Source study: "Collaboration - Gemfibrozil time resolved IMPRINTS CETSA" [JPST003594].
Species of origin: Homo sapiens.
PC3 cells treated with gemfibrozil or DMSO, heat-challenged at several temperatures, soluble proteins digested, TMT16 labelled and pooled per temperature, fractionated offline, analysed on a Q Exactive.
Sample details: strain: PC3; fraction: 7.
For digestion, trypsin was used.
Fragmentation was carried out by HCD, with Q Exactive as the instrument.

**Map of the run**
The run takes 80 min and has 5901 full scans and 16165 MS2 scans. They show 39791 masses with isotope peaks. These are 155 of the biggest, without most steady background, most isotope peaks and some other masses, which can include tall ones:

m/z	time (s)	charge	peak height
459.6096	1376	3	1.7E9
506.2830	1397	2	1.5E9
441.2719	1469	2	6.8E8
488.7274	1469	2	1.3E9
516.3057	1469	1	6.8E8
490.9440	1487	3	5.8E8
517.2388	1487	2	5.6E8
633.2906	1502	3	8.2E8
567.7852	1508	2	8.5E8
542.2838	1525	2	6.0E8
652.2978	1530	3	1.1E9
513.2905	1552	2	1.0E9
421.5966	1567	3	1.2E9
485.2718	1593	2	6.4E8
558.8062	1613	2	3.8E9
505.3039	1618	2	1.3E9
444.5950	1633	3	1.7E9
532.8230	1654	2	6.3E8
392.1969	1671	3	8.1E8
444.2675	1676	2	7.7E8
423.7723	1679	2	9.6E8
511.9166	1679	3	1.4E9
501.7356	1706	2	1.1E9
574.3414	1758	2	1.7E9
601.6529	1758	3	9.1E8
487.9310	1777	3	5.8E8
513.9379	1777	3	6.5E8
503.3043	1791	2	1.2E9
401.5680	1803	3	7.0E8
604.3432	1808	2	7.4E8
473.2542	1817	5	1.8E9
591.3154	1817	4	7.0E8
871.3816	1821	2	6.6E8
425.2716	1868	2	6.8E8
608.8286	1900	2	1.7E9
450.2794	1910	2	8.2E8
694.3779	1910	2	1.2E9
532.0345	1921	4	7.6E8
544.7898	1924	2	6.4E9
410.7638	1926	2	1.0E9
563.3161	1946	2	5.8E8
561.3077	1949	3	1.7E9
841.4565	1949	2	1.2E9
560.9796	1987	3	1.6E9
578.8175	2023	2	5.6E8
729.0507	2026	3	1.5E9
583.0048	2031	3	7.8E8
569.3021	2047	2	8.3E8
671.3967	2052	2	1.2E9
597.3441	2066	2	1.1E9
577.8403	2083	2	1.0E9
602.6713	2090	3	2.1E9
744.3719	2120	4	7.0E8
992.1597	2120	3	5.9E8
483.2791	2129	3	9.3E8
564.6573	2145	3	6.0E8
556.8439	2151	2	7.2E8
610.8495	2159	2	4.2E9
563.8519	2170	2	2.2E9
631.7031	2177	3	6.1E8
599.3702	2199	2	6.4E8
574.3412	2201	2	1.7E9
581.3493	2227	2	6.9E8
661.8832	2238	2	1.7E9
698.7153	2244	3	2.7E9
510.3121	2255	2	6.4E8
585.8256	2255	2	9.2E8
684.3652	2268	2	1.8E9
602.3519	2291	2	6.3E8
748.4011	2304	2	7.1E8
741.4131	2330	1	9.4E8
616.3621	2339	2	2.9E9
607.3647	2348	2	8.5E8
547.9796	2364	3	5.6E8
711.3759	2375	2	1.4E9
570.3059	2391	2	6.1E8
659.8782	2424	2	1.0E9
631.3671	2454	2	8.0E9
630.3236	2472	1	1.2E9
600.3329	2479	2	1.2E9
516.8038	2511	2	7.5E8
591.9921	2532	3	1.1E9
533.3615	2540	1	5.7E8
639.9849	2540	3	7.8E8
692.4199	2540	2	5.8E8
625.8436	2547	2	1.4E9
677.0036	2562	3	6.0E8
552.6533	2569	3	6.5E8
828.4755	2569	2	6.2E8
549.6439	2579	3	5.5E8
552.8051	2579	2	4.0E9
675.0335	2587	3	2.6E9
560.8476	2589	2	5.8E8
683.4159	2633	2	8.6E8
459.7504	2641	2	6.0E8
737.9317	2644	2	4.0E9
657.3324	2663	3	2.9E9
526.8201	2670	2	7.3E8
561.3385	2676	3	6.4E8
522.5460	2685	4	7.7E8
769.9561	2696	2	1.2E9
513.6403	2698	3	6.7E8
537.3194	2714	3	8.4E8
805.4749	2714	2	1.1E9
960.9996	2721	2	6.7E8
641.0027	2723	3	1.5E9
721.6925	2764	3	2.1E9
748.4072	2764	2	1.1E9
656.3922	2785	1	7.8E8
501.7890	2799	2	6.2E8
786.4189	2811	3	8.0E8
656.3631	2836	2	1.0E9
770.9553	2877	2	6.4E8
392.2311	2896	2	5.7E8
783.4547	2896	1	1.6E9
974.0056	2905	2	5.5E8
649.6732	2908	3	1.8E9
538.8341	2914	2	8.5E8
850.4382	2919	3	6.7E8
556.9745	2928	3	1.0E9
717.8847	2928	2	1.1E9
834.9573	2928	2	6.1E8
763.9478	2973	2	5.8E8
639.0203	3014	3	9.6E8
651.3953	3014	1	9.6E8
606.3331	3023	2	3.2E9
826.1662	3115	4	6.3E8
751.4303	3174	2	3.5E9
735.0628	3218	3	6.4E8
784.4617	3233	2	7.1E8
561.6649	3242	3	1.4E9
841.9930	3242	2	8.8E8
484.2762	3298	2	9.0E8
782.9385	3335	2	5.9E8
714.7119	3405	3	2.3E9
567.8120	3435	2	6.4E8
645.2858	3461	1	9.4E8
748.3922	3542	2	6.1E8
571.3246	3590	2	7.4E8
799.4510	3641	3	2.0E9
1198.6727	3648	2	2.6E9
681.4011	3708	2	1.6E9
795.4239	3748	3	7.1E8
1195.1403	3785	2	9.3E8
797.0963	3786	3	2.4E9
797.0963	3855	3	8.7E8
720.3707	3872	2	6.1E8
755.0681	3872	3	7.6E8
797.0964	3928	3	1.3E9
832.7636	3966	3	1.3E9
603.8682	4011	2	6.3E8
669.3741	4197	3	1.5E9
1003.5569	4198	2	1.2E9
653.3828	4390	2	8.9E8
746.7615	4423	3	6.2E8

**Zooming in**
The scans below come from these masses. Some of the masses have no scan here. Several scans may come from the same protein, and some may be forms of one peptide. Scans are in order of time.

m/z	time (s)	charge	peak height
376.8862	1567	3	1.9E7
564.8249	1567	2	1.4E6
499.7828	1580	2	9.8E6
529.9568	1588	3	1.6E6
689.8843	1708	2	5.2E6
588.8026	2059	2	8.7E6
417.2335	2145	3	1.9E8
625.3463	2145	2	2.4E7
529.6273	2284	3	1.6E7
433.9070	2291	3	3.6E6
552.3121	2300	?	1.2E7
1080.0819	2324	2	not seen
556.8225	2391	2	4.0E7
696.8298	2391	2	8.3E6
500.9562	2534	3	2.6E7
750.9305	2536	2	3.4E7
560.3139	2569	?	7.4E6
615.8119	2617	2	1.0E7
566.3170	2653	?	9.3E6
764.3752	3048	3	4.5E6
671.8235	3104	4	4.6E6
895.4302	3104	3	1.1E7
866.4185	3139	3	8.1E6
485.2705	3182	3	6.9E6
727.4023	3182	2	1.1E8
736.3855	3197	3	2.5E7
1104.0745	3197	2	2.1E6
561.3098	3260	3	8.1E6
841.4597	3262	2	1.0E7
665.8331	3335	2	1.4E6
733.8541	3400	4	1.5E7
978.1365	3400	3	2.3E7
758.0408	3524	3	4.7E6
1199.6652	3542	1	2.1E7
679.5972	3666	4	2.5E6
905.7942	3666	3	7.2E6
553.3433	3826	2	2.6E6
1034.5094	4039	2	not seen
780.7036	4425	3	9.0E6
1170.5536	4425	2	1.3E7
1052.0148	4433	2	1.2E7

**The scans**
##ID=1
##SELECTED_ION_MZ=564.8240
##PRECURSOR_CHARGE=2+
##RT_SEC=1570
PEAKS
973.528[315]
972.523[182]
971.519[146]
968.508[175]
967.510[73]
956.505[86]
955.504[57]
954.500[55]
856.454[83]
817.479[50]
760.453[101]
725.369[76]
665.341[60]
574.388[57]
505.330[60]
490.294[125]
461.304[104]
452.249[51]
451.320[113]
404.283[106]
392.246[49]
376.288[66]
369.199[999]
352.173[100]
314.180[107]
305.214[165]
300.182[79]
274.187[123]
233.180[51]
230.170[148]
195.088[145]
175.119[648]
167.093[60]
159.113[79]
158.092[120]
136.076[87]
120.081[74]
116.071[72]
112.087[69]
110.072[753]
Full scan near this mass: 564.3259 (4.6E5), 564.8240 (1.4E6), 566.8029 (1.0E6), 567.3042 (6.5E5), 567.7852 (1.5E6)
Leading candidate: (+304.21)-VGIADGHR (confidence 0.99)
Source protein: ATP-dependent 6-phosphofructokinase, platelet type (PFKP, Q01813)
Fragment matches:
mz,ion
175.119,y(1)
369.199,y(3)
725.369,y(7)
404.283,b(1)
461.304,b(2)
574.388,b(3)
760.453,b(5)
817.479,b(6)
158.092,y(1)-NH3
352.173,y(3)-NH3
376.288,a(1)
167.093,int(GH-CO)
195.088,int(GH)
110.072,H immonium
112.087,R-NH3 immonium
305.214,cleaved tag

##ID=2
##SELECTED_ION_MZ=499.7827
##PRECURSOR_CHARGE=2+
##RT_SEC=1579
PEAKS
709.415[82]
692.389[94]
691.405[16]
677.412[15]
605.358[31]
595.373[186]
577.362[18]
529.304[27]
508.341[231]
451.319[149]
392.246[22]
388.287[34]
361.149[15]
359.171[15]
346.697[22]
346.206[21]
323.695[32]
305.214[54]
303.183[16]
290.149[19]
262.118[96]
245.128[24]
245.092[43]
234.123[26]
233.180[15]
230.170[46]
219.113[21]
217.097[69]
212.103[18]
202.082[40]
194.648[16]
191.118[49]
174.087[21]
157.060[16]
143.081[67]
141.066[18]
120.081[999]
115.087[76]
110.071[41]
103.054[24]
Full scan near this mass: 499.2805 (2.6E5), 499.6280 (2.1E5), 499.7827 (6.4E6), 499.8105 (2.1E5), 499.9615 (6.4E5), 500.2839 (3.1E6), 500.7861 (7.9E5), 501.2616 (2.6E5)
Leading candidate: AAFNSGK(+304.21) (confidence 0.98)
Source protein: Glyceraldehyde-3-phosphate dehydrogenase (GAPDH, P04406)
Fragment matches:
mz,ion
451.319,y(1)
508.341,y(2)
595.373,y(3)
709.415,y(4)
143.081,b(2)
290.149,b(3)
577.362,y(3)-H2O
691.405,y(4)-H2O
692.389,y(4)-NH3
346.206,y(4)-H2O++
346.697,y(4)-NH3++
115.087,a(2)
174.087,int(NS-CO)
191.118,int(AF-CO)
202.082,int(NS)
219.113,int(AF)
234.123,int(FN-CO)
262.118,int(FN)
120.081,F immonium
305.214,cleaved tag

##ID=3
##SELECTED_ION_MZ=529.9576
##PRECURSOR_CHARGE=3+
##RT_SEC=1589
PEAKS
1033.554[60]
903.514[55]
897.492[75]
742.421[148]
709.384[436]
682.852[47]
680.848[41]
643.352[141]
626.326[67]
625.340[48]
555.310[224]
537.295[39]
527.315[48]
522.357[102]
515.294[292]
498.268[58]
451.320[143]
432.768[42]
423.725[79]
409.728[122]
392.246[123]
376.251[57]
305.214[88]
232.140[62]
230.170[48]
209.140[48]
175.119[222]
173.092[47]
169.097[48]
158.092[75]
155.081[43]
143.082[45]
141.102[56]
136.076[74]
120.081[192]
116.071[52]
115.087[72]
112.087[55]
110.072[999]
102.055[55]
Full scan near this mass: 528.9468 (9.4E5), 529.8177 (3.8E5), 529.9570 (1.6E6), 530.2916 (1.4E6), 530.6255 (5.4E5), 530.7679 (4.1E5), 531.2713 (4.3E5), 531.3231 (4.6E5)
Leading candidate: (+304.21)-SYPGHVQPATAR (confidence 0.99)
Source protein: Protein Hook homolog 3 (HOOK3, Q86VS8)
Fragment matches:
mz,ion
175.119,y(1)
515.294,y(5)
643.352,y(6)
742.421,y(7)
1033.554,y(10)
392.246,b(1)
555.310,b(2)
709.384,b(4)
423.725,b(5)++
158.092,y(1)-NH3
498.268,y(5)-NH3
625.340,y(6)-H2O
626.326,y(6)-NH3
527.315,a(2)
141.102,int(PA-CO)
155.081,int(PG)
169.097,int(PA)
173.092,int(AT)
110.072,H immonium
112.087,R-NH3 immonium
136.076,Y immonium
305.214,cleaved tag

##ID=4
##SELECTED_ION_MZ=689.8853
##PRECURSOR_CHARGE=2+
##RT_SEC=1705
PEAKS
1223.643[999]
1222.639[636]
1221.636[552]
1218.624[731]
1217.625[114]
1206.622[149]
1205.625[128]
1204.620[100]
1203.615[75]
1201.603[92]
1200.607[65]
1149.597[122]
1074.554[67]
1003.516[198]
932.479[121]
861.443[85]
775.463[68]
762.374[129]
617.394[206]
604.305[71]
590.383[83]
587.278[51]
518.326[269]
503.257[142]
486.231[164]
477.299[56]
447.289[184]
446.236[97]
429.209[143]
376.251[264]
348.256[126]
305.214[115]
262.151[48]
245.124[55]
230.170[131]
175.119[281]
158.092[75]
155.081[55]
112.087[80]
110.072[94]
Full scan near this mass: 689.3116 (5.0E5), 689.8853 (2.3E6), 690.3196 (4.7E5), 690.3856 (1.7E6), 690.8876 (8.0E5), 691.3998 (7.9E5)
Leading candidate: unknown

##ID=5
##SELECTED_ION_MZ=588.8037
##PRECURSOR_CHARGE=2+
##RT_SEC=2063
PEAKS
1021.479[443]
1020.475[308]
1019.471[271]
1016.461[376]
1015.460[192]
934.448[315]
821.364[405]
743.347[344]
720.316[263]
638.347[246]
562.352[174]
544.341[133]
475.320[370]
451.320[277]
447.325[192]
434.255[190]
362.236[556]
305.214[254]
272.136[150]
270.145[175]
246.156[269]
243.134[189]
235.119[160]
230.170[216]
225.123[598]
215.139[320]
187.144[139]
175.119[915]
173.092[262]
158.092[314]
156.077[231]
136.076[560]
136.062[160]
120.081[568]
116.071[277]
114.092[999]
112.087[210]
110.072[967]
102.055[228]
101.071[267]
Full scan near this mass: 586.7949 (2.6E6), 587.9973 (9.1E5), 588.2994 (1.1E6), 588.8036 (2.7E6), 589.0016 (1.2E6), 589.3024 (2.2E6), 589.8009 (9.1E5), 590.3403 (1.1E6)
Leading candidate: (+304.21)-EFGYSNR (confidence 0.90)
Source protein: Glyceraldehyde-3-phosphate dehydrogenase (GAPDH, P04406)
Fragment matches:
mz,ion
175.119,y(1)
743.347,y(6)
434.255,b(1)
638.347,b(3)
158.092,y(1)-NH3
272.136,y(2)-NH3
102.055,E immonium
112.087,R-NH3 immonium
120.081,F immonium
136.076,Y immonium
305.214,cleaved tag

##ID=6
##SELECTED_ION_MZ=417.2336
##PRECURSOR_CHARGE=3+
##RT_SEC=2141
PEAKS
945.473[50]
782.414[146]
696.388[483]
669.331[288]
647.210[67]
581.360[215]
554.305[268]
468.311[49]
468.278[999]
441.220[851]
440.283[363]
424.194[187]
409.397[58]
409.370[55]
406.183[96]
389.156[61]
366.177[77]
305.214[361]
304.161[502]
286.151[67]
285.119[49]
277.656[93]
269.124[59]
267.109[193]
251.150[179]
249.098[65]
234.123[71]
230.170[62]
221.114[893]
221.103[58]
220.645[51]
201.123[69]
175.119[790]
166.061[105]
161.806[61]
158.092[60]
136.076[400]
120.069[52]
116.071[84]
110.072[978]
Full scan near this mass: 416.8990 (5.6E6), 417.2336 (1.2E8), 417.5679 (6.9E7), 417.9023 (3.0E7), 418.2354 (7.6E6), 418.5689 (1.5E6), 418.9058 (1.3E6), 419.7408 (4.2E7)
Leading candidate: (+304.21)-YLDIHER (confidence 0.99)
Source protein: Mitochondrial import inner membrane translocase subunit Tim10 (TIMM10, P62072)
Fragment matches:
mz,ion
175.119,y(1)
304.161,y(2)
441.220,y(3)
221.114,y(3)++
554.305,y(4)
277.656,y(4)++
669.331,y(5)
782.414,y(6)
468.278,b(1)
581.360,b(2)
696.388,b(3)
158.092,y(1)-NH3
286.151,y(2)-H2O
424.194,y(3)-NH3
440.283,a(1)
249.098,int(HE-H2O)
251.150,int(IH)
267.109,int(HE)
366.177,int(DIH)
110.072,H immonium
136.076,Y immonium
305.214,cleaved tag

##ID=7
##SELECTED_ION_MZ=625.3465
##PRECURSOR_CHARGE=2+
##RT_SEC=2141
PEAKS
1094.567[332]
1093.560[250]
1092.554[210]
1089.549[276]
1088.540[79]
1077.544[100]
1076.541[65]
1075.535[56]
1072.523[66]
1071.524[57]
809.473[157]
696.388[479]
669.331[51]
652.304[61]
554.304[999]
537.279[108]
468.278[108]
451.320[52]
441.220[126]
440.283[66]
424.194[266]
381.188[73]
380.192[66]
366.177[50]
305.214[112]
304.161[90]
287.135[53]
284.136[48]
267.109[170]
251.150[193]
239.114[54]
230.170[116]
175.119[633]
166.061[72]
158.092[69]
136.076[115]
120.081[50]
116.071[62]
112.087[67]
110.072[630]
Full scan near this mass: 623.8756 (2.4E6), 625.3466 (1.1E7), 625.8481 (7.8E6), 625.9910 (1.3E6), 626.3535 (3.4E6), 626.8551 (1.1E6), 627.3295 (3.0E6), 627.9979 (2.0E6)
The same neutral mass as scan 6, in a different charge state and at about the same time. Shared peaks include scan 6's b(1), b(3), y(1), y(2), y(3), y(4) and y(5).
Leading candidate: (+304.21)-YLDIHER (confidence 0.99)
Source protein: Mitochondrial import inner membrane translocase subunit Tim10 (TIMM10, P62072)
Fragment matches:
mz,ion
175.119,y(1)
304.161,y(2)
441.220,y(3)
554.304,y(4)
669.331,y(5)
468.278,b(1)
696.388,b(3)
809.473,b(4)
158.092,y(1)-NH3
287.135,y(2)-NH3
424.194,y(3)-NH3
537.279,y(4)-NH3
652.304,y(5)-NH3
440.283,a(1)
239.114,int(HE-CO)
251.150,int(IH)
267.109,int(HE)
366.177,int(DIH)
380.192,int(IHE)
110.072,H immonium
112.087,R-NH3 immonium
136.076,Y immonium
305.214,cleaved tag

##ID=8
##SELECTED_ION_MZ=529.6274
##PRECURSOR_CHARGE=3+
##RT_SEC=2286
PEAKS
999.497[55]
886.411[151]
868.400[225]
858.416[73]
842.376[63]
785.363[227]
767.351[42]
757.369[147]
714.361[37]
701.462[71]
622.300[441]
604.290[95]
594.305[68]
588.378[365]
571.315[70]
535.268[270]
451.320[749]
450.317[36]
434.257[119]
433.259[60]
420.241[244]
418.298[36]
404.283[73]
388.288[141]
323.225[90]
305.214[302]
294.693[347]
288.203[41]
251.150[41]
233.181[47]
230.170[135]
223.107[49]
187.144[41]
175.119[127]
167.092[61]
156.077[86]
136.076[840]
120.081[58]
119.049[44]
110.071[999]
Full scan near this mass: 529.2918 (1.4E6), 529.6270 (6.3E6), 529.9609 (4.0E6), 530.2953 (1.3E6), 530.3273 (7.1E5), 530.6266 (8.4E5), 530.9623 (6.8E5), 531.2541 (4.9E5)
Leading candidate: (+304.21)-N(+0.98)DSYTLHK(+304.21) (confidence 0.99)
Source protein: 26S proteasome regulatory subunit 8 (PSMC5, P62195)
Fragment matches:
mz,ion
451.320,y(1)
588.378,y(2)
294.693,y(2)++
701.462,y(3)
420.241,b(1)
535.268,b(2)
622.300,b(3)
785.363,b(4)
886.411,b(5)
999.497,b(6)
604.290,b(3)-H2O
767.351,b(4)-H2O
868.400,b(5)-H2O
594.305,a(3)
757.369,a(4)
858.416,a(5)
251.150,int(LH)
110.071,H immonium
136.076,Y immonium
305.214,cleaved tag

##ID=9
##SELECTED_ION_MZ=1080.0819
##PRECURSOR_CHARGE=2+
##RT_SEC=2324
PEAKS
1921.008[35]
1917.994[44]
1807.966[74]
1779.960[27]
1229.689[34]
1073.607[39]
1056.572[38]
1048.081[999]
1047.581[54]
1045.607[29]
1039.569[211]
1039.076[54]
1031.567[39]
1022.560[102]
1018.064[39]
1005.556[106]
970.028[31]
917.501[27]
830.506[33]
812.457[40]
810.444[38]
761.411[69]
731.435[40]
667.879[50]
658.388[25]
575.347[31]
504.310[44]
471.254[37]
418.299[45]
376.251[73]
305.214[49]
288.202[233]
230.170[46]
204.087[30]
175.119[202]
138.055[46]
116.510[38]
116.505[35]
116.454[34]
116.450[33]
Leading candidate: (+304.21)-AQAGEGVRPSPM(+15.99)QLELR (confidence 0.99)
Source protein: Pyridoxal kinase (PDXK, O00764)
Fragment matches:
mz,ion
175.119,y(1)
288.202,y(2)
658.388,y(5)
376.251,b(1)
504.310,b(2)
575.347,b(3)
761.411,b(5)
917.501,b(7)
1073.607,b(8)
1022.560,y(9)-CH4SO
1056.572,b(8)-NH3
1807.966,b(15)-CH4SO
1045.607,a(8)
1048.081,precursor-CH4SO++
305.214,cleaved tag

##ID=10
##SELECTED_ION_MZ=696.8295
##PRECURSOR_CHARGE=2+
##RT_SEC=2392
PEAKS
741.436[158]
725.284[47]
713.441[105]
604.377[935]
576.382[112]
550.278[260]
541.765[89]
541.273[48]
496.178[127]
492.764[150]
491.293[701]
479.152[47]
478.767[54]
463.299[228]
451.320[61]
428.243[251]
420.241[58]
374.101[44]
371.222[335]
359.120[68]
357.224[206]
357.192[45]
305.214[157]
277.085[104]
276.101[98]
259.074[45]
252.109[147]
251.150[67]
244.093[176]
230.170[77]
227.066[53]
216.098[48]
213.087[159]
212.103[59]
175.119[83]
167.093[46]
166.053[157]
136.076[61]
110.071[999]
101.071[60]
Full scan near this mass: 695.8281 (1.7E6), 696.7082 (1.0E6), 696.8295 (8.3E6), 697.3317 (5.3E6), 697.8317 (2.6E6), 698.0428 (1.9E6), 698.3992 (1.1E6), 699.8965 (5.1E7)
Leading candidate: (+304.21)-WLHNEDQM(+15.99) (confidence 0.99)
Source protein: Transaldolase (TALDO1, P37837)
Fragment matches:
mz,ion
166.053,y(1)
491.293,b(1)
604.377,b(2)
741.436,b(3)
428.243,b(4)++
492.764,b(5)++
550.278,b(6)++
276.101,y(2)-H2O
277.085,y(2)-NH3
725.284,y(6)-CH4SO
541.273,b(6)-H2O++
541.765,b(6)-NH3++
463.299,a(1)
576.382,a(2)
713.441,a(3)
216.098,int(NE-CO)
244.093,int(NE)
251.150,int(LH)
252.109,int(HN)
359.120,int(NED)
496.178,int(HNED)
101.071,Q immonium
110.071,H immonium
305.214,cleaved tag

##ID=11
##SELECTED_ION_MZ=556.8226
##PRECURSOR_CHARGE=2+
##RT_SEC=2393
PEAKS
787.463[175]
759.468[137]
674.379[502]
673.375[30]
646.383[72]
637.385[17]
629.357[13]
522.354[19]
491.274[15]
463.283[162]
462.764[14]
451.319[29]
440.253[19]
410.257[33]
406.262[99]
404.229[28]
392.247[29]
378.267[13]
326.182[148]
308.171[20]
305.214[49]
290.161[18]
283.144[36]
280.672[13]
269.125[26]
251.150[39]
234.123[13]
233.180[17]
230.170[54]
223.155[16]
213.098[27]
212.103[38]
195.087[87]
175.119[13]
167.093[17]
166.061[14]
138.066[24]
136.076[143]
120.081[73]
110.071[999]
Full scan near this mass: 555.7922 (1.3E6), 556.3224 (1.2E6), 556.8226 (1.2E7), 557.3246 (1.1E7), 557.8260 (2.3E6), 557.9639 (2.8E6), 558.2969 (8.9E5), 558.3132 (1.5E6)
Leading candidate: (+304.21)-TGPNLHGL (confidence 0.98)
Source protein: Cytochrome c (CYCS, P99999)
Fragment matches:
mz,ion
326.182,y(3)
406.262,b(1)
463.283,b(2)
674.379,b(4)
787.463,b(5)
462.764,b(6)++
491.274,b(7)++
308.171,y(3)-H2O
378.267,a(1)
646.383,a(4)
759.468,a(5)
167.093,int(HG-CO)
195.087,int(HG)
212.103,int(PN)
223.155,int(LH-CO)
251.150,int(LH)
269.125,int(GPN)
110.071,H immonium
305.214,cleaved tag

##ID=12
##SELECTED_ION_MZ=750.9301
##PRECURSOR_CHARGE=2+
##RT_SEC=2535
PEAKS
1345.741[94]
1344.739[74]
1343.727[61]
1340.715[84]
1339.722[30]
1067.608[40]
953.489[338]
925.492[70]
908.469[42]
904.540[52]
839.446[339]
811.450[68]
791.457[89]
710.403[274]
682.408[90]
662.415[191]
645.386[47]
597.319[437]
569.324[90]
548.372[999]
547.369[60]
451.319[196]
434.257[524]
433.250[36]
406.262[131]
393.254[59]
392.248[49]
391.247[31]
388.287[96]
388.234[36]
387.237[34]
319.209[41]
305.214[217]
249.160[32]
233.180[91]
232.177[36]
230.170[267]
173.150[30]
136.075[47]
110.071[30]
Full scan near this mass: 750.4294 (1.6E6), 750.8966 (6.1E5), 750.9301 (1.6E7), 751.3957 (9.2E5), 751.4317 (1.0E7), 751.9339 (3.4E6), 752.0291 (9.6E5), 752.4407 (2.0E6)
Leading candidate: (+304.21)-EYLENPK(+304.21) (confidence 0.99)
Source protein: Cytochrome c (CYCS, P99999)
Fragment matches:
mz,ion
451.319,y(1)
548.372,y(2)
662.415,y(3)
791.457,y(4)
904.540,y(5)
1067.608,y(6)
434.257,b(1)
597.319,b(2)
710.403,b(3)
839.446,b(4)
953.489,b(5)
645.386,y(3)-NH3
406.262,a(1)
569.324,a(2)
682.408,a(3)
811.450,a(4)
925.492,a(5)
136.075,Y immonium
305.214,cleaved tag

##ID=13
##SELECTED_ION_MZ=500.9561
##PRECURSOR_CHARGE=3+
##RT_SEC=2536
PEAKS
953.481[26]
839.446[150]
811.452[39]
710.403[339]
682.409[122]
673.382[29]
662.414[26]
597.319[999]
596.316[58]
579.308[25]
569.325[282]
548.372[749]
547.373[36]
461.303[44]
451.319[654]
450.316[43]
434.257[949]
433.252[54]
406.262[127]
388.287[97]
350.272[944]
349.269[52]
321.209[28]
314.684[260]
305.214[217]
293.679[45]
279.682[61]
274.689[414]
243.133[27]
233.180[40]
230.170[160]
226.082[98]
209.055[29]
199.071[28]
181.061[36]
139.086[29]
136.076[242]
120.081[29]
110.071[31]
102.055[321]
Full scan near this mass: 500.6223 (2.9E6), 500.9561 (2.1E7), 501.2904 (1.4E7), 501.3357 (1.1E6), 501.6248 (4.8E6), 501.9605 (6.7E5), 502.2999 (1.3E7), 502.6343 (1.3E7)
Same neutral mass as scan 12, in a different charge state and at about the same time. The peaks in common include that scan's b(1), b(2), b(3), b(4), b(5), y(1), y(2) and y(3).
Leading candidate: (+304.21)-EYLENPK(+304.21) (confidence 0.99)
Source protein: Cytochrome c (CYCS, P99999)
Fragment matches:
mz,ion
451.319,y(1)
548.372,y(2)
274.689,y(2)++
662.414,y(3)
434.257,b(1)
597.319,b(2)
710.403,b(3)
839.446,b(4)
953.481,b(5)
579.308,b(2)-H2O
406.262,a(1)
569.325,a(2)
682.409,a(3)
811.452,a(4)
243.133,int(LE)
102.055,E immonium
136.076,Y immonium
305.214,cleaved tag

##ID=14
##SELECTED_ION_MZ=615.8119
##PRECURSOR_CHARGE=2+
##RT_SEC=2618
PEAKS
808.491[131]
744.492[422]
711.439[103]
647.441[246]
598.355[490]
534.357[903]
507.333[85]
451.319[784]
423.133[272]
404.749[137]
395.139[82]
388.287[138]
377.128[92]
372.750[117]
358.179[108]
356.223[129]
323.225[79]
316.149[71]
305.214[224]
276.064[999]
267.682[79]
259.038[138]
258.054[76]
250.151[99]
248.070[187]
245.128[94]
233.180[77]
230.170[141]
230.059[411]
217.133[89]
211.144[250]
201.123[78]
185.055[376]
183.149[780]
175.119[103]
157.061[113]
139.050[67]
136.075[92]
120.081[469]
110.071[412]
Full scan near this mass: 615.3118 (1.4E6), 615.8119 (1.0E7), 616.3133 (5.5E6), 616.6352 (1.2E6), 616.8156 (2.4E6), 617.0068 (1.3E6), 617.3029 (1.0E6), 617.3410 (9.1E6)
Leading candidate: C(+57.02)DFPIM(+15.99)K(+304.21) (confidence 0.99)
Source protein: Lactoylglutathione lyase (GLO1, Q04760)
Fragment matches:
mz,ion
451.319,y(1)
598.355,y(2)
711.439,y(3)
808.491,y(4)
404.749,y(4)++
276.064,b(2)
423.133,b(3)
534.357,y(2)-CH4SO
647.441,y(3)-CH4SO
744.492,y(4)-CH4SO
372.750,y(4)-CH4SO++
258.054,b(2)-H2O
248.070,a(2)
395.139,a(3)
358.179,int(PIM(+15.99))
120.081,F immonium
305.214,cleaved tag

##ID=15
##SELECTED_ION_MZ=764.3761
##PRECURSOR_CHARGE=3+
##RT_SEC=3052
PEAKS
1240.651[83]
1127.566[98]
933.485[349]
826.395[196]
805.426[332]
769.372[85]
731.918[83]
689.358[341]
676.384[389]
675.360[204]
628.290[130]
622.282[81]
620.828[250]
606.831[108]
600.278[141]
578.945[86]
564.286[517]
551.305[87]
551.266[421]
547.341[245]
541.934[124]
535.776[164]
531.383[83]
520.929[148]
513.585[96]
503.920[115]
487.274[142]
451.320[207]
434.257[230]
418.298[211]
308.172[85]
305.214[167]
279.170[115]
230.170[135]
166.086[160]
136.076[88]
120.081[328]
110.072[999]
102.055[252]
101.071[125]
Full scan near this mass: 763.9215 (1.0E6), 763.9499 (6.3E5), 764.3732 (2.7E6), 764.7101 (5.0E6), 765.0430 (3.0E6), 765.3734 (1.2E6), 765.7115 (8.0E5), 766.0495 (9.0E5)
Leading candidate: (+304.21)-ELEEQHGIHC(+57.02)NM(+15.99)TLLF (confidence 0.99)
Source protein: Transaldolase (TALDO1, P37837)
Fragment matches:
mz,ion
166.086,y(1)
279.170,y(2)
434.257,b(1)
547.341,b(2)
676.384,b(3)
805.426,b(4)
933.485,b(5)
535.776,b(6)++
1127.566,b(7)
564.286,b(7)++
1240.651,b(8)
620.828,b(8)++
689.358,b(9)++
769.372,b(10)++
826.395,b(11)++
308.172,int(HGI)
101.071,Q immonium
102.055,E immonium
110.072,H immonium
120.081,F immonium
305.214,cleaved tag

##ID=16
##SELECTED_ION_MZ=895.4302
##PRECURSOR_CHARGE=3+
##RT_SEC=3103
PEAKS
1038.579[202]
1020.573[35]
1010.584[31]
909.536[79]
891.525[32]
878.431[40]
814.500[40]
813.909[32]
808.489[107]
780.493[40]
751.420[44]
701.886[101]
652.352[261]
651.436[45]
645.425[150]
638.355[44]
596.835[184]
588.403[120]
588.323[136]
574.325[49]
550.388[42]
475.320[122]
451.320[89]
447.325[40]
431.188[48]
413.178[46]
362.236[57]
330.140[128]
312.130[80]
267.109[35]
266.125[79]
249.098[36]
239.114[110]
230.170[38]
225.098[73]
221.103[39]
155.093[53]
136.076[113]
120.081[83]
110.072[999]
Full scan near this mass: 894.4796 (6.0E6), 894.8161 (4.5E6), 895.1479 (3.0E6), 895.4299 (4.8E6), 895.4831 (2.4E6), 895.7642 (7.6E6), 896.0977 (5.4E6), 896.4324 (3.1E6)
Leading candidate: (+304.21)-GILGYTEHQVVSSDFNSDTHSS (confidence 0.99)
Source protein: Glyceraldehyde-3-phosphate dehydrogenase (GAPDH, P04406)
Fragment matches:
mz,ion
330.140,y(3)
431.188,y(4)
362.236,b(1)
475.320,b(2)
588.403,b(3)
645.425,b(4)
808.489,b(5)
909.536,b(6)
1038.579,b(7)
588.323,b(8)++
652.352,b(9)++
701.886,b(10)++
751.420,b(11)++
312.130,y(3)-H2O
413.178,y(4)-H2O
891.525,b(6)-H2O
1020.573,b(7)-H2O
447.325,a(2)
780.493,a(5)
1010.584,a(7)
221.103,int(TH-H2O)
225.098,int(HS)
239.114,int(TH)
249.098,int(EH-H2O)
266.125,int(HQ)
267.109,int(EH)
110.072,H immonium
120.081,F immonium
136.076,Y immonium

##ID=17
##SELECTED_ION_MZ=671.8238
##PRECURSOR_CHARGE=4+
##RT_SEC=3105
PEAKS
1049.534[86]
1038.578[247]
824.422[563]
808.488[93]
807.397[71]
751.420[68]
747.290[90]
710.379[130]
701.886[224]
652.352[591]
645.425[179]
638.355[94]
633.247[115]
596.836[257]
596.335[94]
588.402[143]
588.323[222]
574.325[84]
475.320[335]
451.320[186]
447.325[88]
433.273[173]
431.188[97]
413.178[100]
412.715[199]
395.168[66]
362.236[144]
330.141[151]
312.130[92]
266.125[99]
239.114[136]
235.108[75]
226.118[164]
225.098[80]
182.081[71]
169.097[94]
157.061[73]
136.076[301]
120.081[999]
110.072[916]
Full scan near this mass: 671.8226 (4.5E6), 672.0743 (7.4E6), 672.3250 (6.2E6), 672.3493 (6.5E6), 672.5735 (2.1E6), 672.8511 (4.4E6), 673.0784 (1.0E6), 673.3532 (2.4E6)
Same neutral mass as scan 16, at another charge and at about the same time. The peaks in common include that scan's b(5), b(7), b(8)++, b(9)++, b(10)++, b(11)++, y(3) and y(4).
Leading candidate: (+304.21)-GILGYTEHQVVSSDFNSDTHSS (confidence 0.99)
Source protein: Glyceraldehyde-3-phosphate dehydrogenase (GAPDH, P04406)
Fragment matches:
mz,ion
330.141,y(3)
431.188,y(4)
633.247,y(6)
747.290,y(7)
362.236,b(1)
475.320,b(2)
588.402,b(3)
645.425,b(4)
808.488,b(5)
1038.578,b(7)
588.323,b(8)++
652.352,b(9)++
701.886,b(10)++
751.420,b(11)++
312.130,y(3)-H2O
413.178,y(4)-H2O
447.325,a(2)
225.098,int(HS)
239.114,int(TH)
266.125,int(HQ)
395.168,int(EHQ)
110.072,H immonium
120.081,F immonium
136.076,Y immonium

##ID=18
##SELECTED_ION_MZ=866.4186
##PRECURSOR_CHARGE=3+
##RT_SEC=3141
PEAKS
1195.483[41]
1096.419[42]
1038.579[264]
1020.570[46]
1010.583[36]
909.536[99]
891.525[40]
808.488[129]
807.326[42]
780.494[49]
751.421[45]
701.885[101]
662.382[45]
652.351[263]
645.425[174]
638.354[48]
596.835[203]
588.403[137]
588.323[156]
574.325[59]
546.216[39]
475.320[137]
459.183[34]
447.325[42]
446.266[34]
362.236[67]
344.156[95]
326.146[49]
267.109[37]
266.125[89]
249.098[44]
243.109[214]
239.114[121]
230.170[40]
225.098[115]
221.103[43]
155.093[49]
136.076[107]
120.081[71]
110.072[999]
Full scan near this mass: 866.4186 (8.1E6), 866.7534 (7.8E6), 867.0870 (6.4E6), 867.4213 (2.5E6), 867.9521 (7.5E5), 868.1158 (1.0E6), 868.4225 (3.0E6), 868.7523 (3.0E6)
Against scan 17, this peptide measures about 87.03 Da lighter. Recurring here: scan 17's b(3), b(4), b(5), b(7), b(8)++, b(9)++, b(10)++ and b(11)++. Shifted by that mass: that scan's y(3) to 243.109 (y(2) here), y(4) to 344.156 (y(3) here), y(6) to 546.216 (y(5) here).
Leading candidate: (+304.21)-GILGYTEHQVVSSDFNSDTHS (confidence 0.99)
Source protein: Glyceraldehyde-3-phosphate dehydrogenase (GAPDH, P04406)
Fragment matches:
mz,ion
243.109,y(2)
344.156,y(3)
459.183,y(4)
546.216,y(5)
807.326,y(7)
1096.419,y(10)
1195.483,y(11)
362.236,b(1)
475.320,b(2)
588.403,b(3)
645.425,b(4)
808.488,b(5)
909.536,b(6)
1038.579,b(7)
588.323,b(8)++
652.351,b(9)++
701.885,b(10)++
751.421,b(11)++
225.098,y(2)-H2O
326.146,y(3)-H2O
891.525,b(6)-H2O
1020.570,b(7)-H2O
447.325,a(2)
780.494,a(5)
1010.583,a(7)
221.103,int(TH-H2O)
239.114,int(TH)
249.098,int(EH-H2O)
266.125,int(HQ)
267.109,int(EH)
110.072,H immonium
120.081,F immonium
136.076,Y immonium

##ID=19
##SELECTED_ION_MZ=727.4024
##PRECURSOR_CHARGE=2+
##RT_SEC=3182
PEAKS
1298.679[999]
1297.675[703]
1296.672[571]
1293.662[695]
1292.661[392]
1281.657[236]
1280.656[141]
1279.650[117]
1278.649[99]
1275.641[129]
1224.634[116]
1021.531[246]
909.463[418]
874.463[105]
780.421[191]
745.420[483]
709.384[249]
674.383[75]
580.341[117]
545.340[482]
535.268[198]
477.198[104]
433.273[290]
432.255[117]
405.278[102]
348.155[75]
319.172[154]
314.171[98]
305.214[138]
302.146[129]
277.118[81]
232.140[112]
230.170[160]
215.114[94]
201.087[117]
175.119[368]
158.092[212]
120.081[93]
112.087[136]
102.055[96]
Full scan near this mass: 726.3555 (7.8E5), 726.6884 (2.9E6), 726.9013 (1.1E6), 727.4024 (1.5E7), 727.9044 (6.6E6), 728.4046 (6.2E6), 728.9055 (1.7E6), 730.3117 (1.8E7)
Leading candidate: (+304.21)-QFEAELLSGR (confidence 0.99)
Source protein: Pyridoxal kinase (PDXK, O00764)
Fragment matches:
mz,ion
175.119,y(1)
232.140,y(2)
319.172,y(3)
432.255,y(4)
545.340,y(5)
674.383,y(6)
745.420,y(7)
874.463,y(8)
1021.531,y(9)
433.273,b(1)
580.341,b(2)
709.384,b(3)
780.421,b(4)
909.463,b(5)
158.092,y(1)-NH3
215.114,y(2)-NH3
302.146,y(3)-NH3
405.278,a(1)
201.087,int(EA)
277.118,int(FE)
314.171,int(AEL)
348.155,int(FEA)
477.198,int(FEAE)
102.055,E immonium
112.087,R-NH3 immonium
120.081,F immonium
305.214,cleaved tag

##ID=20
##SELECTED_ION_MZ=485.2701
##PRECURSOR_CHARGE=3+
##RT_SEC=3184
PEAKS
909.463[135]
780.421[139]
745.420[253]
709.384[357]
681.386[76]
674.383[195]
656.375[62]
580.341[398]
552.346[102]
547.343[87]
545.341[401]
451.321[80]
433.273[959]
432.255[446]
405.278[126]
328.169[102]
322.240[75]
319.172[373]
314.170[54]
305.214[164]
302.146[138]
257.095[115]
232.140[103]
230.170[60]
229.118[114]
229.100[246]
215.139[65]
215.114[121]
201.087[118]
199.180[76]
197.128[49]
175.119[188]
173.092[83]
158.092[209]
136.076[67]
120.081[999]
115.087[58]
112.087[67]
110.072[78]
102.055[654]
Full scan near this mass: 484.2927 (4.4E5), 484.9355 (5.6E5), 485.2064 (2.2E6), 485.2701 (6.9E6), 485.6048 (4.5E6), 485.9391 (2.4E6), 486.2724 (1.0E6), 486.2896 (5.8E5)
The same neutral mass as scan 19, at another charge and at about the same time. Recurring here: that scan's b(5), y(1), y(2), y(3), y(4), y(5), y(6) and y(7).
Leading candidate: (+304.21)-QFEAELLSGR (confidence 0.99)
Source protein: Pyridoxal kinase (PDXK, O00764)
Fragment matches:
mz,ion
175.119,y(1)
232.140,y(2)
319.172,y(3)
432.255,y(4)
545.341,y(5)
674.383,y(6)
745.420,y(7)
433.273,b(1)
580.341,b(2)
709.384,b(3)
780.421,b(4)
909.463,b(5)
158.092,y(1)-NH3
215.114,y(2)-NH3
302.146,y(3)-NH3
656.375,y(6)-H2O
405.278,a(1)
552.346,a(2)
681.386,a(3)
173.092,int(EA-CO)
201.087,int(EA)
314.170,int(AEL)
102.055,E immonium
112.087,R-NH3 immonium
120.081,F immonium
305.214,cleaved tag

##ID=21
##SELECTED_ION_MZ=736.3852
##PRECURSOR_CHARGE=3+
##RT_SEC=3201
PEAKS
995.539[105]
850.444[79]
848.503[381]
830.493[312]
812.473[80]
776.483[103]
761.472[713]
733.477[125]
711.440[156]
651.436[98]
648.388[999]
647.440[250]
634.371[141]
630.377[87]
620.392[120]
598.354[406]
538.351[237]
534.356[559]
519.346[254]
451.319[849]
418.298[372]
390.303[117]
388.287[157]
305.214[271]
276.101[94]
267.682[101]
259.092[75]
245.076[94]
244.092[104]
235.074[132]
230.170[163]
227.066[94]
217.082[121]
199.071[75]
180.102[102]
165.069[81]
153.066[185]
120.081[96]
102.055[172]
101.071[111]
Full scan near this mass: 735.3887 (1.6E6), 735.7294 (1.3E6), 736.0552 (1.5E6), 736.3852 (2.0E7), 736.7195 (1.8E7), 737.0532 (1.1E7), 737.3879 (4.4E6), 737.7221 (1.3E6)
Leading candidate: (+304.21)-LTELSM(+15.99)QDEELM(+15.99)K(+304.21) (confidence 0.99)
Source protein: Mitochondrial import inner membrane translocase subunit Tim10 (TIMM10, P62072)
Fragment matches:
mz,ion
451.319,y(1)
598.354,y(2)
711.440,y(3)
418.298,b(1)
519.346,b(2)
648.388,b(3)
761.472,b(4)
848.503,b(5)
995.539,b(6)
534.356,y(2)-CH4SO
647.440,y(3)-CH4SO
776.483,y(4)-CH4SO
630.377,b(3)-H2O
830.493,b(5)-H2O
390.303,a(1)
620.392,a(3)
733.477,a(4)
217.082,int(DE-CO)
227.066,int(DE-H2O)
235.074,int(SM(+15.99))
244.092,int(QD)
245.076,int(DE)
259.092,int(EE)
276.101,int(M(+15.99)Q)
101.071,Q immonium
102.055,E immonium
305.214,cleaved tag

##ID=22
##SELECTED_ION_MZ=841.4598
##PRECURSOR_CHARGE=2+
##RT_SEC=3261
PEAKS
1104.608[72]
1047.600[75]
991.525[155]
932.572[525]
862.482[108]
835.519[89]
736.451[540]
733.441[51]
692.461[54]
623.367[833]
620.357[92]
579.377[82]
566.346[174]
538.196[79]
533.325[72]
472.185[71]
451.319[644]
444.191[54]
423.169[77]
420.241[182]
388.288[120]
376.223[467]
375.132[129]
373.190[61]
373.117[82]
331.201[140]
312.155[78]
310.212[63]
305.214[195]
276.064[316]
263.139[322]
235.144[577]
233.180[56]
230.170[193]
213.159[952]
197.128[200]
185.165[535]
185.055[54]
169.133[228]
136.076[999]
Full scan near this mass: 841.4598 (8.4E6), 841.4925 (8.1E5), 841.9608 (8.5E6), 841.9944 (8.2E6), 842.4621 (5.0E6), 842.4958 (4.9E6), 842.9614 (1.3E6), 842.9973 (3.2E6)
Leading candidate: LVYVC(+57.02)DPVLGDK(+304.21) (confidence 0.99)
Source protein: Pyridoxal kinase (PDXK, O00764)
Fragment matches:
mz,ion
451.319,y(1)
566.346,y(2)
623.367,y(3)
736.451,y(4)
835.519,y(5)
932.572,y(6)
1047.600,y(7)
213.159,b(2)
376.223,b(3)
185.165,a(2)
169.133,int(PV-CO)
197.128,int(PV)
235.144,int(VY-CO)
263.139,int(VY)
276.064,int(C(+57.02)D)
310.212,int(PVL)
312.155,int(DPV)
373.117,int(C(+57.02)DP)
375.132,int(VC(+57.02)D)
423.169,int(YVC(+57.02))
472.185,int(VC(+57.02)DP)
538.196,int(YVC(+57.02)D)
136.076,Y immonium
305.214,cleaved tag

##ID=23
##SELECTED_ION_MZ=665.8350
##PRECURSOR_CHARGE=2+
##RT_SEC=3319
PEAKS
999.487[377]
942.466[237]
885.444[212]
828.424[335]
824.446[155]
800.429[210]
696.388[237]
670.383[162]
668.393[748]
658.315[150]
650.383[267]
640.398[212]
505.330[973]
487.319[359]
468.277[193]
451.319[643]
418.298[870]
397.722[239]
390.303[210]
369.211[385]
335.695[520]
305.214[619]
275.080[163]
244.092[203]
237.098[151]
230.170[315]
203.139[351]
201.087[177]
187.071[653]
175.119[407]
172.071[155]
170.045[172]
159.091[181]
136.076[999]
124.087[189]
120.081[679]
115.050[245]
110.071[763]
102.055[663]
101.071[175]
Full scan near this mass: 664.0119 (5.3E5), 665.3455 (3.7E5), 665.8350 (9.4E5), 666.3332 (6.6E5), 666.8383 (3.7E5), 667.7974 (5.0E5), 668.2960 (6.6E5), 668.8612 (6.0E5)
Leading candidate: (+304.21)-LSYC(+57.02)GGGEAL (confidence 0.99)
Source protein: UPF0598 protein C8orf82 (C8orf82, Q6P1X6)
Fragment matches:
mz,ion
203.139,y(2)
418.298,b(1)
505.330,b(2)
668.393,b(3)
828.424,b(4)
885.444,b(5)
942.466,b(6)
999.487,b(7)
487.319,b(2)-H2O
650.383,b(3)-H2O
390.303,a(1)
640.398,a(3)
800.429,a(4)
115.050,int(GG)
172.071,int(GGG)
187.071,int(GE)
201.087,int(EA)
244.092,int(GGE)
275.080,int(C(+57.02)GG)
102.055,E immonium
136.076,Y immonium
305.214,cleaved tag

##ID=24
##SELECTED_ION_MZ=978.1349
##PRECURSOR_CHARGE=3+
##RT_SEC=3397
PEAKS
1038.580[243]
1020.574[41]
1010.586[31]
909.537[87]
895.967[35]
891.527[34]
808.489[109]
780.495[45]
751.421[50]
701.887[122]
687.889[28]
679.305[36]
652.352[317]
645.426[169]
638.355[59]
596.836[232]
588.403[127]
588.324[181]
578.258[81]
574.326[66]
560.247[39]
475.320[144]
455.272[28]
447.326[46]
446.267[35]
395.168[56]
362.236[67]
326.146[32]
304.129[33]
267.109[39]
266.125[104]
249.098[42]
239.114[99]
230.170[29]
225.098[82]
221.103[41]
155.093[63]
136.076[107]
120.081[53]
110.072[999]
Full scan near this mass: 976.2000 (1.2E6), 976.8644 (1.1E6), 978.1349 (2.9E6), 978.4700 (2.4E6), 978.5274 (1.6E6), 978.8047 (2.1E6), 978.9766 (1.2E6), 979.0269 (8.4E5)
Compared with scan 16, the neutral mass is about 248.11 Da heavier. The peaks in common include scan 16's b(4), b(5), b(6), b(7), b(8)++, b(9)++, b(10)++ and b(11)++. Moved by the same mass: that scan's y(3) to 578.258 (y(5) here), y(4) to 679.305 (y(6) here).
Leading candidate: (+304.21)-GILGYTEHQVVSSDFNSDTHSSTF (confidence 0.99)
Source protein: Glyceraldehyde-3-phosphate dehydrogenase (GAPDH, P04406)
Fragment matches:
mz,ion
578.258,y(5)
679.305,y(6)
362.236,b(1)
475.320,b(2)
588.403,b(3)
645.426,b(4)
808.489,b(5)
909.537,b(6)
1038.580,b(7)
588.324,b(8)++
652.352,b(9)++
701.887,b(10)++
751.421,b(11)++
895.967,b(14)++
560.247,y(5)-H2O
891.527,b(6)-H2O
1020.574,b(7)-H2O
447.326,a(2)
780.495,a(5)
1010.586,a(7)
221.103,int(TH-H2O)
225.098,int(HS)
239.114,int(TH)
249.098,int(EH-H2O)
266.125,int(HQ)
267.109,int(EH)
326.146,int(THS)
395.168,int(EHQ)
110.072,H immonium
120.081,F immonium
136.076,Y immonium

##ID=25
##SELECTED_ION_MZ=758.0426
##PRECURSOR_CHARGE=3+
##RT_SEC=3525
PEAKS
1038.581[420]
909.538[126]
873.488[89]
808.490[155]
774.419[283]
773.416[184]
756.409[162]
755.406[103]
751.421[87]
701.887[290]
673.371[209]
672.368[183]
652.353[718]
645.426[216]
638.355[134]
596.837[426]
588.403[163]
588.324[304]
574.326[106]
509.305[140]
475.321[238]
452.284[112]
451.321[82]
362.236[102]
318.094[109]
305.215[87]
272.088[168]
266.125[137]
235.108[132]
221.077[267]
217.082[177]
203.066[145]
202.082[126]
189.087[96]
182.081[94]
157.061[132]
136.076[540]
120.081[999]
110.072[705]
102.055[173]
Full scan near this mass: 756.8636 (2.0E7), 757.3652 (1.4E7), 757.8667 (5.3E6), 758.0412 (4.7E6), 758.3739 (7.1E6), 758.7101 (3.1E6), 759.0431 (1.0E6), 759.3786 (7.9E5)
Against scan 18, the neutral mass is about 325.13 Da lighter. Shared peaks include scan 18's b(4), b(5), b(6), b(7), b(8)++, b(9)++, b(10)++ and b(11)++.
Leading candidate: (+304.21)-GILGYTEHQVVSSDFNSD (confidence 0.99)
Source protein: Glyceraldehyde-3-phosphate dehydrogenase (GAPDH, P04406)
Fragment matches:
mz,ion
221.077,y(2)
362.236,b(1)
475.321,b(2)
588.403,b(3)
645.426,b(4)
808.490,b(5)
909.538,b(6)
1038.581,b(7)
588.324,b(8)++
652.353,b(9)++
701.887,b(10)++
751.421,b(11)++
203.066,y(2)-H2O
318.094,y(3)-NH3
202.082,int(NS)
266.125,int(HQ)
102.055,E immonium
110.072,H immonium
120.081,F immonium
136.076,Y immonium
305.215,cleaved tag

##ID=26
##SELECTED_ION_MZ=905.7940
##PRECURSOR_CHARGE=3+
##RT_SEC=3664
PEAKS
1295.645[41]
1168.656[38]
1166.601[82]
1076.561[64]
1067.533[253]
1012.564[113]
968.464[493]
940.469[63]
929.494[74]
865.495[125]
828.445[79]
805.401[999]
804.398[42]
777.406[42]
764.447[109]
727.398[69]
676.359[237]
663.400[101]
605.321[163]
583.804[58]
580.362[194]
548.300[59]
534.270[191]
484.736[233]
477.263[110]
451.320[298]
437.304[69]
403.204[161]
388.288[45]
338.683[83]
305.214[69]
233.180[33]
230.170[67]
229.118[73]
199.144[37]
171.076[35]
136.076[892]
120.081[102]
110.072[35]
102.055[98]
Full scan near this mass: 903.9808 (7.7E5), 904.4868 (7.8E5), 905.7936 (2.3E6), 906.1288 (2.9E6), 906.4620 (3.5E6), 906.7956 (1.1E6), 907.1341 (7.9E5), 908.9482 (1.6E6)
Leading candidate: (+304.21)-GDAGAEYVVESTGVFTTM(+15.99)EK(+304.21) (confidence 0.99)
Source protein: Glyceraldehyde-3-phosphate dehydrogenase (GAPDH, P04406)
Fragment matches:
mz,ion
451.320,y(1)
580.362,y(2)
727.398,y(3)
828.445,y(4)
929.494,y(5)
1076.561,y(6)
477.263,b(2)
548.300,b(3)
605.321,b(4)
676.359,b(5)
805.401,b(6)
968.464,b(7)
1067.533,b(8)
1166.601,b(9)
1295.645,b(10)
663.400,y(3)-CH4SO
764.447,y(4)-CH4SO
865.495,y(5)-CH4SO
1012.564,y(6)-CH4SO
1168.656,y(8)-CH4SO
777.406,a(6)
940.469,a(7)
199.144,int(VV)
229.118,int(VE)
102.055,E immonium
120.081,F immonium
136.076,Y immonium
305.214,cleaved tag

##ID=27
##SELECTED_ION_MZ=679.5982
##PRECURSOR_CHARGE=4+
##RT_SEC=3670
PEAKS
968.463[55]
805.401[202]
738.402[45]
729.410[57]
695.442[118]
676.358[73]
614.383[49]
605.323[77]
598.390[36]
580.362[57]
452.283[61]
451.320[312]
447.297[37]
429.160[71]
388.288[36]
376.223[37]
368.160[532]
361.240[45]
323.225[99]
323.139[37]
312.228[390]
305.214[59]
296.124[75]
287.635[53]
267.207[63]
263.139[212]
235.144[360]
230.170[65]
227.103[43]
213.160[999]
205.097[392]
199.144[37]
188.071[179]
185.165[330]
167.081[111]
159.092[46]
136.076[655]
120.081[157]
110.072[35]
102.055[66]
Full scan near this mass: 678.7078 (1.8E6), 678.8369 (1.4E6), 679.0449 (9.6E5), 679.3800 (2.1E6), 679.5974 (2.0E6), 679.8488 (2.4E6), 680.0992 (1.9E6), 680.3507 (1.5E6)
The same neutral mass as scan 26, in a different charge state and at about the same time. Shared peaks include that scan's b(4), b(5), b(6), b(7), y(1) and y(2).
Leading candidate: (+304.21)-GDAGAEYVVESTGVFTTM(+15.99)EK(+304.21) (confidence 0.90)
Source protein: Glyceraldehyde-3-phosphate dehydrogenase (GAPDH, P04406)
Fragment matches:
mz,ion
451.320,y(1)
580.362,y(2)
605.323,b(4)
676.358,b(5)
805.401,b(6)
968.463,b(7)
102.055,E immonium
120.081,F immonium
136.076,Y immonium
305.214,cleaved tag

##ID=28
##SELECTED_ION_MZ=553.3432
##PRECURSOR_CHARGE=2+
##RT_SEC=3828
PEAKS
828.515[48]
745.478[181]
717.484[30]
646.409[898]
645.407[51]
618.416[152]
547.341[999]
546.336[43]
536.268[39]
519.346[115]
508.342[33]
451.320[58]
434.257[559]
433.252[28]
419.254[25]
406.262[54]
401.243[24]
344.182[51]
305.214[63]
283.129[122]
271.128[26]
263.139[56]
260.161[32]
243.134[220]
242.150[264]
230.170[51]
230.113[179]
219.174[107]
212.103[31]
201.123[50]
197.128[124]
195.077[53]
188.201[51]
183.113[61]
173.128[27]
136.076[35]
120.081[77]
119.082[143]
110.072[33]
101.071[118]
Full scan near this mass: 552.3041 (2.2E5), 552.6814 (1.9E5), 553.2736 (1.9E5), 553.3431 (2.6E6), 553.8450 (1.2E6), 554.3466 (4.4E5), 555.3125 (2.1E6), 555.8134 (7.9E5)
Leading candidate: (+304.21)-ELVVTQL (confidence 0.95)
Source protein: ATP-dependent 6-phosphofructokinase, platelet type (PFKP, Q01813)
Fragment matches:
mz,ion
260.161,y(2)
434.257,b(1)
547.341,b(2)
646.409,b(3)
745.478,b(4)
242.150,y(2)-H2O
243.134,y(2)-NH3
344.182,y(3)-NH3
828.515,b(5)-H2O
406.262,a(1)
519.346,a(2)
618.416,a(3)
717.484,a(4)
173.128,int(VT-CO)
183.113,int(VT-H2O)
201.123,int(VT)
212.103,int(TQ-H2O)
230.113,int(TQ)
101.071,Q immonium
305.214,cleaved tag

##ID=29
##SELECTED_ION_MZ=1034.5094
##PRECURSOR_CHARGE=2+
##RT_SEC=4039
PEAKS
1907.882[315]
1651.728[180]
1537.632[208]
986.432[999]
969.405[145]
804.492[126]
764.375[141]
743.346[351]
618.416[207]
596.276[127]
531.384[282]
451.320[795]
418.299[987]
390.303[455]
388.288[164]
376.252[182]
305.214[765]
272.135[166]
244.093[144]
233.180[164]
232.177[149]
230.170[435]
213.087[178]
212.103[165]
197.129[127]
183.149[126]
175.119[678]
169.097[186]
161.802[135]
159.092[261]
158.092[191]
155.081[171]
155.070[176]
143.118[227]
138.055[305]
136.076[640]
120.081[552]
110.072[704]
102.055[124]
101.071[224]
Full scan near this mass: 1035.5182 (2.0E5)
Leading candidate: (+304.21)-LISWYDNEFGYSNR (confidence 0.99)
Source protein: Glyceraldehyde-3-phosphate dehydrogenase (GAPDH, P04406)
Fragment matches:
mz,ion
175.119,y(1)
596.276,y(5)
743.346,y(6)
986.432,y(8)
1537.632,y(12)
418.299,b(1)
531.384,b(2)
618.416,b(3)
804.492,b(4)
158.092,y(1)-NH3
272.135,y(2)-NH3
969.405,y(8)-NH3
390.303,a(1)
244.093,int(NE)
102.055,E immonium
120.081,F immonium
136.076,Y immonium
159.092,W immonium
305.214,cleaved tag

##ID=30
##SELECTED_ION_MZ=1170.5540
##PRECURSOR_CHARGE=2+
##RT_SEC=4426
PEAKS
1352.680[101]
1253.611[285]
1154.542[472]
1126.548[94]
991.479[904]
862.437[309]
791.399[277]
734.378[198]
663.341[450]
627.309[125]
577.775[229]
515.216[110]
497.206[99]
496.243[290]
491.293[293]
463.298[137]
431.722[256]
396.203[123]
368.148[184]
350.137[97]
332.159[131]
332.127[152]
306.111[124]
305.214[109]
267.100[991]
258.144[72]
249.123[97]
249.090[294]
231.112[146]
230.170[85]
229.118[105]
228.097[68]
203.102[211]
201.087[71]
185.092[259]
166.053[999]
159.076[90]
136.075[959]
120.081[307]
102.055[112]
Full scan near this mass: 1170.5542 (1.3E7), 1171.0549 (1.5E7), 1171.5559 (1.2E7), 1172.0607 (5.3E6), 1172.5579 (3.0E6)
Leading candidate: (+304.21)-WGDAGAEYVVESTGVFTTM(+15.99) (confidence 0.99)
Source protein: Glyceraldehyde-3-phosphate dehydrogenase (GAPDH, P04406)
Fragment matches:
mz,ion
166.053,y(1)
267.100,y(2)
368.148,y(3)
515.216,y(4)
491.293,b(1)
663.341,b(3)
734.378,b(4)
791.399,b(5)
862.437,b(6)
991.479,b(7)
1154.542,b(8)
1253.611,b(9)
1352.680,b(10)
203.102,y(2)-CH4SO
249.090,y(2)-H2O
350.137,y(3)-H2O
497.206,y(4)-H2O
463.298,a(1)
1126.548,a(8)
159.076,int(TG)
201.087,int(AE)
229.118,int(VE)
231.112,int(FT-H2O)
249.123,int(FT)
258.144,int(TGV)
102.055,E immonium
120.081,F immonium
136.075,Y immonium
305.214,cleaved tag

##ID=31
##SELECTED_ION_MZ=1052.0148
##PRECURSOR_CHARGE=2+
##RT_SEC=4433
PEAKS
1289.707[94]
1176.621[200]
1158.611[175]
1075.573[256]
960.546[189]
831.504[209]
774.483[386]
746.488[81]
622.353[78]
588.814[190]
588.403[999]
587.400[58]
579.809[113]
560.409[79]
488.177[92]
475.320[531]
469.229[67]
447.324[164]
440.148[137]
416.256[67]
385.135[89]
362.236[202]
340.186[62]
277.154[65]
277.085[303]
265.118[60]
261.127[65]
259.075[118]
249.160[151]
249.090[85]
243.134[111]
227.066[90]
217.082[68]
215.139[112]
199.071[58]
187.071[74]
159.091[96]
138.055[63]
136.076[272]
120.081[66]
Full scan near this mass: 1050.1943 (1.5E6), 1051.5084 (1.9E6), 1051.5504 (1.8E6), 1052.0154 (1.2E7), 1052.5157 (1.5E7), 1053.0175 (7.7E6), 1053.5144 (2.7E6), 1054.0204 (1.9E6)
Leading candidate: (+304.21)-GIIWGEDTLM(+15.99)EYLEN (confidence 0.99)
Source protein: Cytochrome c (CYCS, P99999)
Fragment matches:
mz,ion
362.236,b(1)
475.320,b(2)
588.403,b(3)
774.483,b(4)
831.504,b(5)
960.546,b(6)
1075.573,b(7)
1176.621,b(8)
1289.707,b(9)
1158.611,b(8)-H2O
447.324,a(2)
560.409,a(3)
746.488,a(4)
187.071,int(GE)
199.071,int(DT-H2O)
215.139,int(TL)
217.082,int(DT)
243.134,int(LE)
249.090,int(M(+15.99)E-CO)
249.160,int(YL-CO)
259.075,int(M(+15.99)E-H2O)
261.127,int(LM(+15.99))
277.085,int(M(+15.99)E)
277.154,int(YL)
440.148,int(M(+15.99)EY)
488.177,int(WGED)
136.076,Y immonium
159.091,W immonium

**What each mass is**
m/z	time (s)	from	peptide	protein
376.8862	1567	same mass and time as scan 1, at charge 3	(+304.21)-VGIADGHR	PFKP
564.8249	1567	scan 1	(+304.21)-VGIADGHR	PFKP
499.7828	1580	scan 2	AAFNSGK(+304.21)	GAPDH
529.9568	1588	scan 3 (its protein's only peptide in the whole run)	(+304.21)-SYPGHVQPATAR	HOOK3 (rests on one peptide)
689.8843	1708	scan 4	unknown	-
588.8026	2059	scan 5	(+304.21)-EFGYSNR	GAPDH
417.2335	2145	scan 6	(+304.21)-YLDIHER	TIMM10
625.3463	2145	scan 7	(+304.21)-YLDIHER	TIMM10
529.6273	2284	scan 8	(+304.21)-N(+0.98)DSYTLHK(+304.21)	PSMC5
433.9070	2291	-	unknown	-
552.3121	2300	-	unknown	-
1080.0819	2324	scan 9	(+304.21)-AQAGEGVRPSPM(+15.99)QLELR	PDXK
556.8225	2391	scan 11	(+304.21)-TGPNLHGL	CYCS
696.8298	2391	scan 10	(+304.21)-WLHNEDQM(+15.99)	TALDO1
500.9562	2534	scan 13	(+304.21)-EYLENPK(+304.21)	CYCS
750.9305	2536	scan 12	(+304.21)-EYLENPK(+304.21)	CYCS
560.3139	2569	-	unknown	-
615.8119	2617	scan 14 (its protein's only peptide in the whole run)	C(+57.02)DFPIM(+15.99)K(+304.21)	GLO1 (rests on one peptide)
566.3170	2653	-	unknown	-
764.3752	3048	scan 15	(+304.21)-ELEEQHGIHC(+57.02)NM(+15.99)TLLF	TALDO1
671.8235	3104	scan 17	(+304.21)-GILGYTEHQVVSSDFNSDTHSS	GAPDH
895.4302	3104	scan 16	(+304.21)-GILGYTEHQVVSSDFNSDTHSS	GAPDH
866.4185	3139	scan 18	(+304.21)-GILGYTEHQVVSSDFNSDTHS	GAPDH
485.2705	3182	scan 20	(+304.21)-QFEAELLSGR	PDXK
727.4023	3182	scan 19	(+304.21)-QFEAELLSGR	PDXK
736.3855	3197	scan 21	(+304.21)-LTELSM(+15.99)QDEELM(+15.99)K(+304.21)	TIMM10
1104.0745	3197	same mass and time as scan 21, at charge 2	(+304.21)-LTELSM(+15.99)QDEELM(+15.99)K(+304.21)	TIMM10
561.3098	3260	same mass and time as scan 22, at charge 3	LVYVC(+57.02)DPVLGDK(+304.21)	PDXK
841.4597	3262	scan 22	LVYVC(+57.02)DPVLGDK(+304.21)	PDXK
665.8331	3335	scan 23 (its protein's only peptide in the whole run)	(+304.21)-LSYC(+57.02)GGGEAL	C8orf82 (rests on one peptide)
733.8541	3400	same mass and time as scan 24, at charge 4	(+304.21)-GILGYTEHQVVSSDFNSDTHSSTF	GAPDH
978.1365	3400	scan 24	(+304.21)-GILGYTEHQVVSSDFNSDTHSSTF	GAPDH
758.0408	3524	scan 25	(+304.21)-GILGYTEHQVVSSDFNSD	GAPDH
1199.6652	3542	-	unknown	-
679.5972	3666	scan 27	(+304.21)-GDAGAEYVVESTGVFTTM(+15.99)EK(+304.21)	GAPDH
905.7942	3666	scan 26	(+304.21)-GDAGAEYVVESTGVFTTM(+15.99)EK(+304.21)	GAPDH
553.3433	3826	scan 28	(+304.21)-ELVVTQL	PFKP
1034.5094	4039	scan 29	(+304.21)-LISWYDNEFGYSNR	GAPDH
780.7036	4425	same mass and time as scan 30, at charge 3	(+304.21)-WGDAGAEYVVESTGVFTTM(+15.99)	GAPDH
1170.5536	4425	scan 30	(+304.21)-WGDAGAEYVVESTGVFTTM(+15.99)	GAPDH
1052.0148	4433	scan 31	(+304.21)-GIIWGEDTLM(+15.99)EYLEN	CYCS

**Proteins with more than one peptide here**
- Scans 1 and 28: 2 peptides of ATP-dependent 6-phosphofructokinase, platelet type (PFKP, Q01813). These scans cover residues 290-296 and 435-442 of its 784 residues.
- Scans 2, 5, 16, 17, 18, 24, 25, 26, 27, 29 and 30: 9 peptides of Glyceraldehyde-3-phosphate dehydrogenase (GAPDH, P04406). These scans cover residues 21-27, 87-107, 272-295 and 310-323 of its 335 residues.
- Scans 6, 7 and 21: 2 peptides of Mitochondrial import inner membrane translocase subunit Tim10 (TIMM10, P62072). These scans cover residues 58-64 and 69-81 of its 90 residues.
- Scans 9, 19, 20 and 22: 3 peptides of Pyridoxal kinase (PDXK, O00764). These scans cover residues 108-119, 151-160 and 276-292 of its 312 residues.
- Scans 10 and 15: 2 peptides of Transaldolase (TALDO1, P37837). These scans cover residues 155-170 and 296-303 of its 337 residues.
- Scans 11, 12, 13 and 31: 3 peptides of Cytochrome c (CYCS, P99999). These scans cover residues 29-36 and 57-73 of its 105 residues.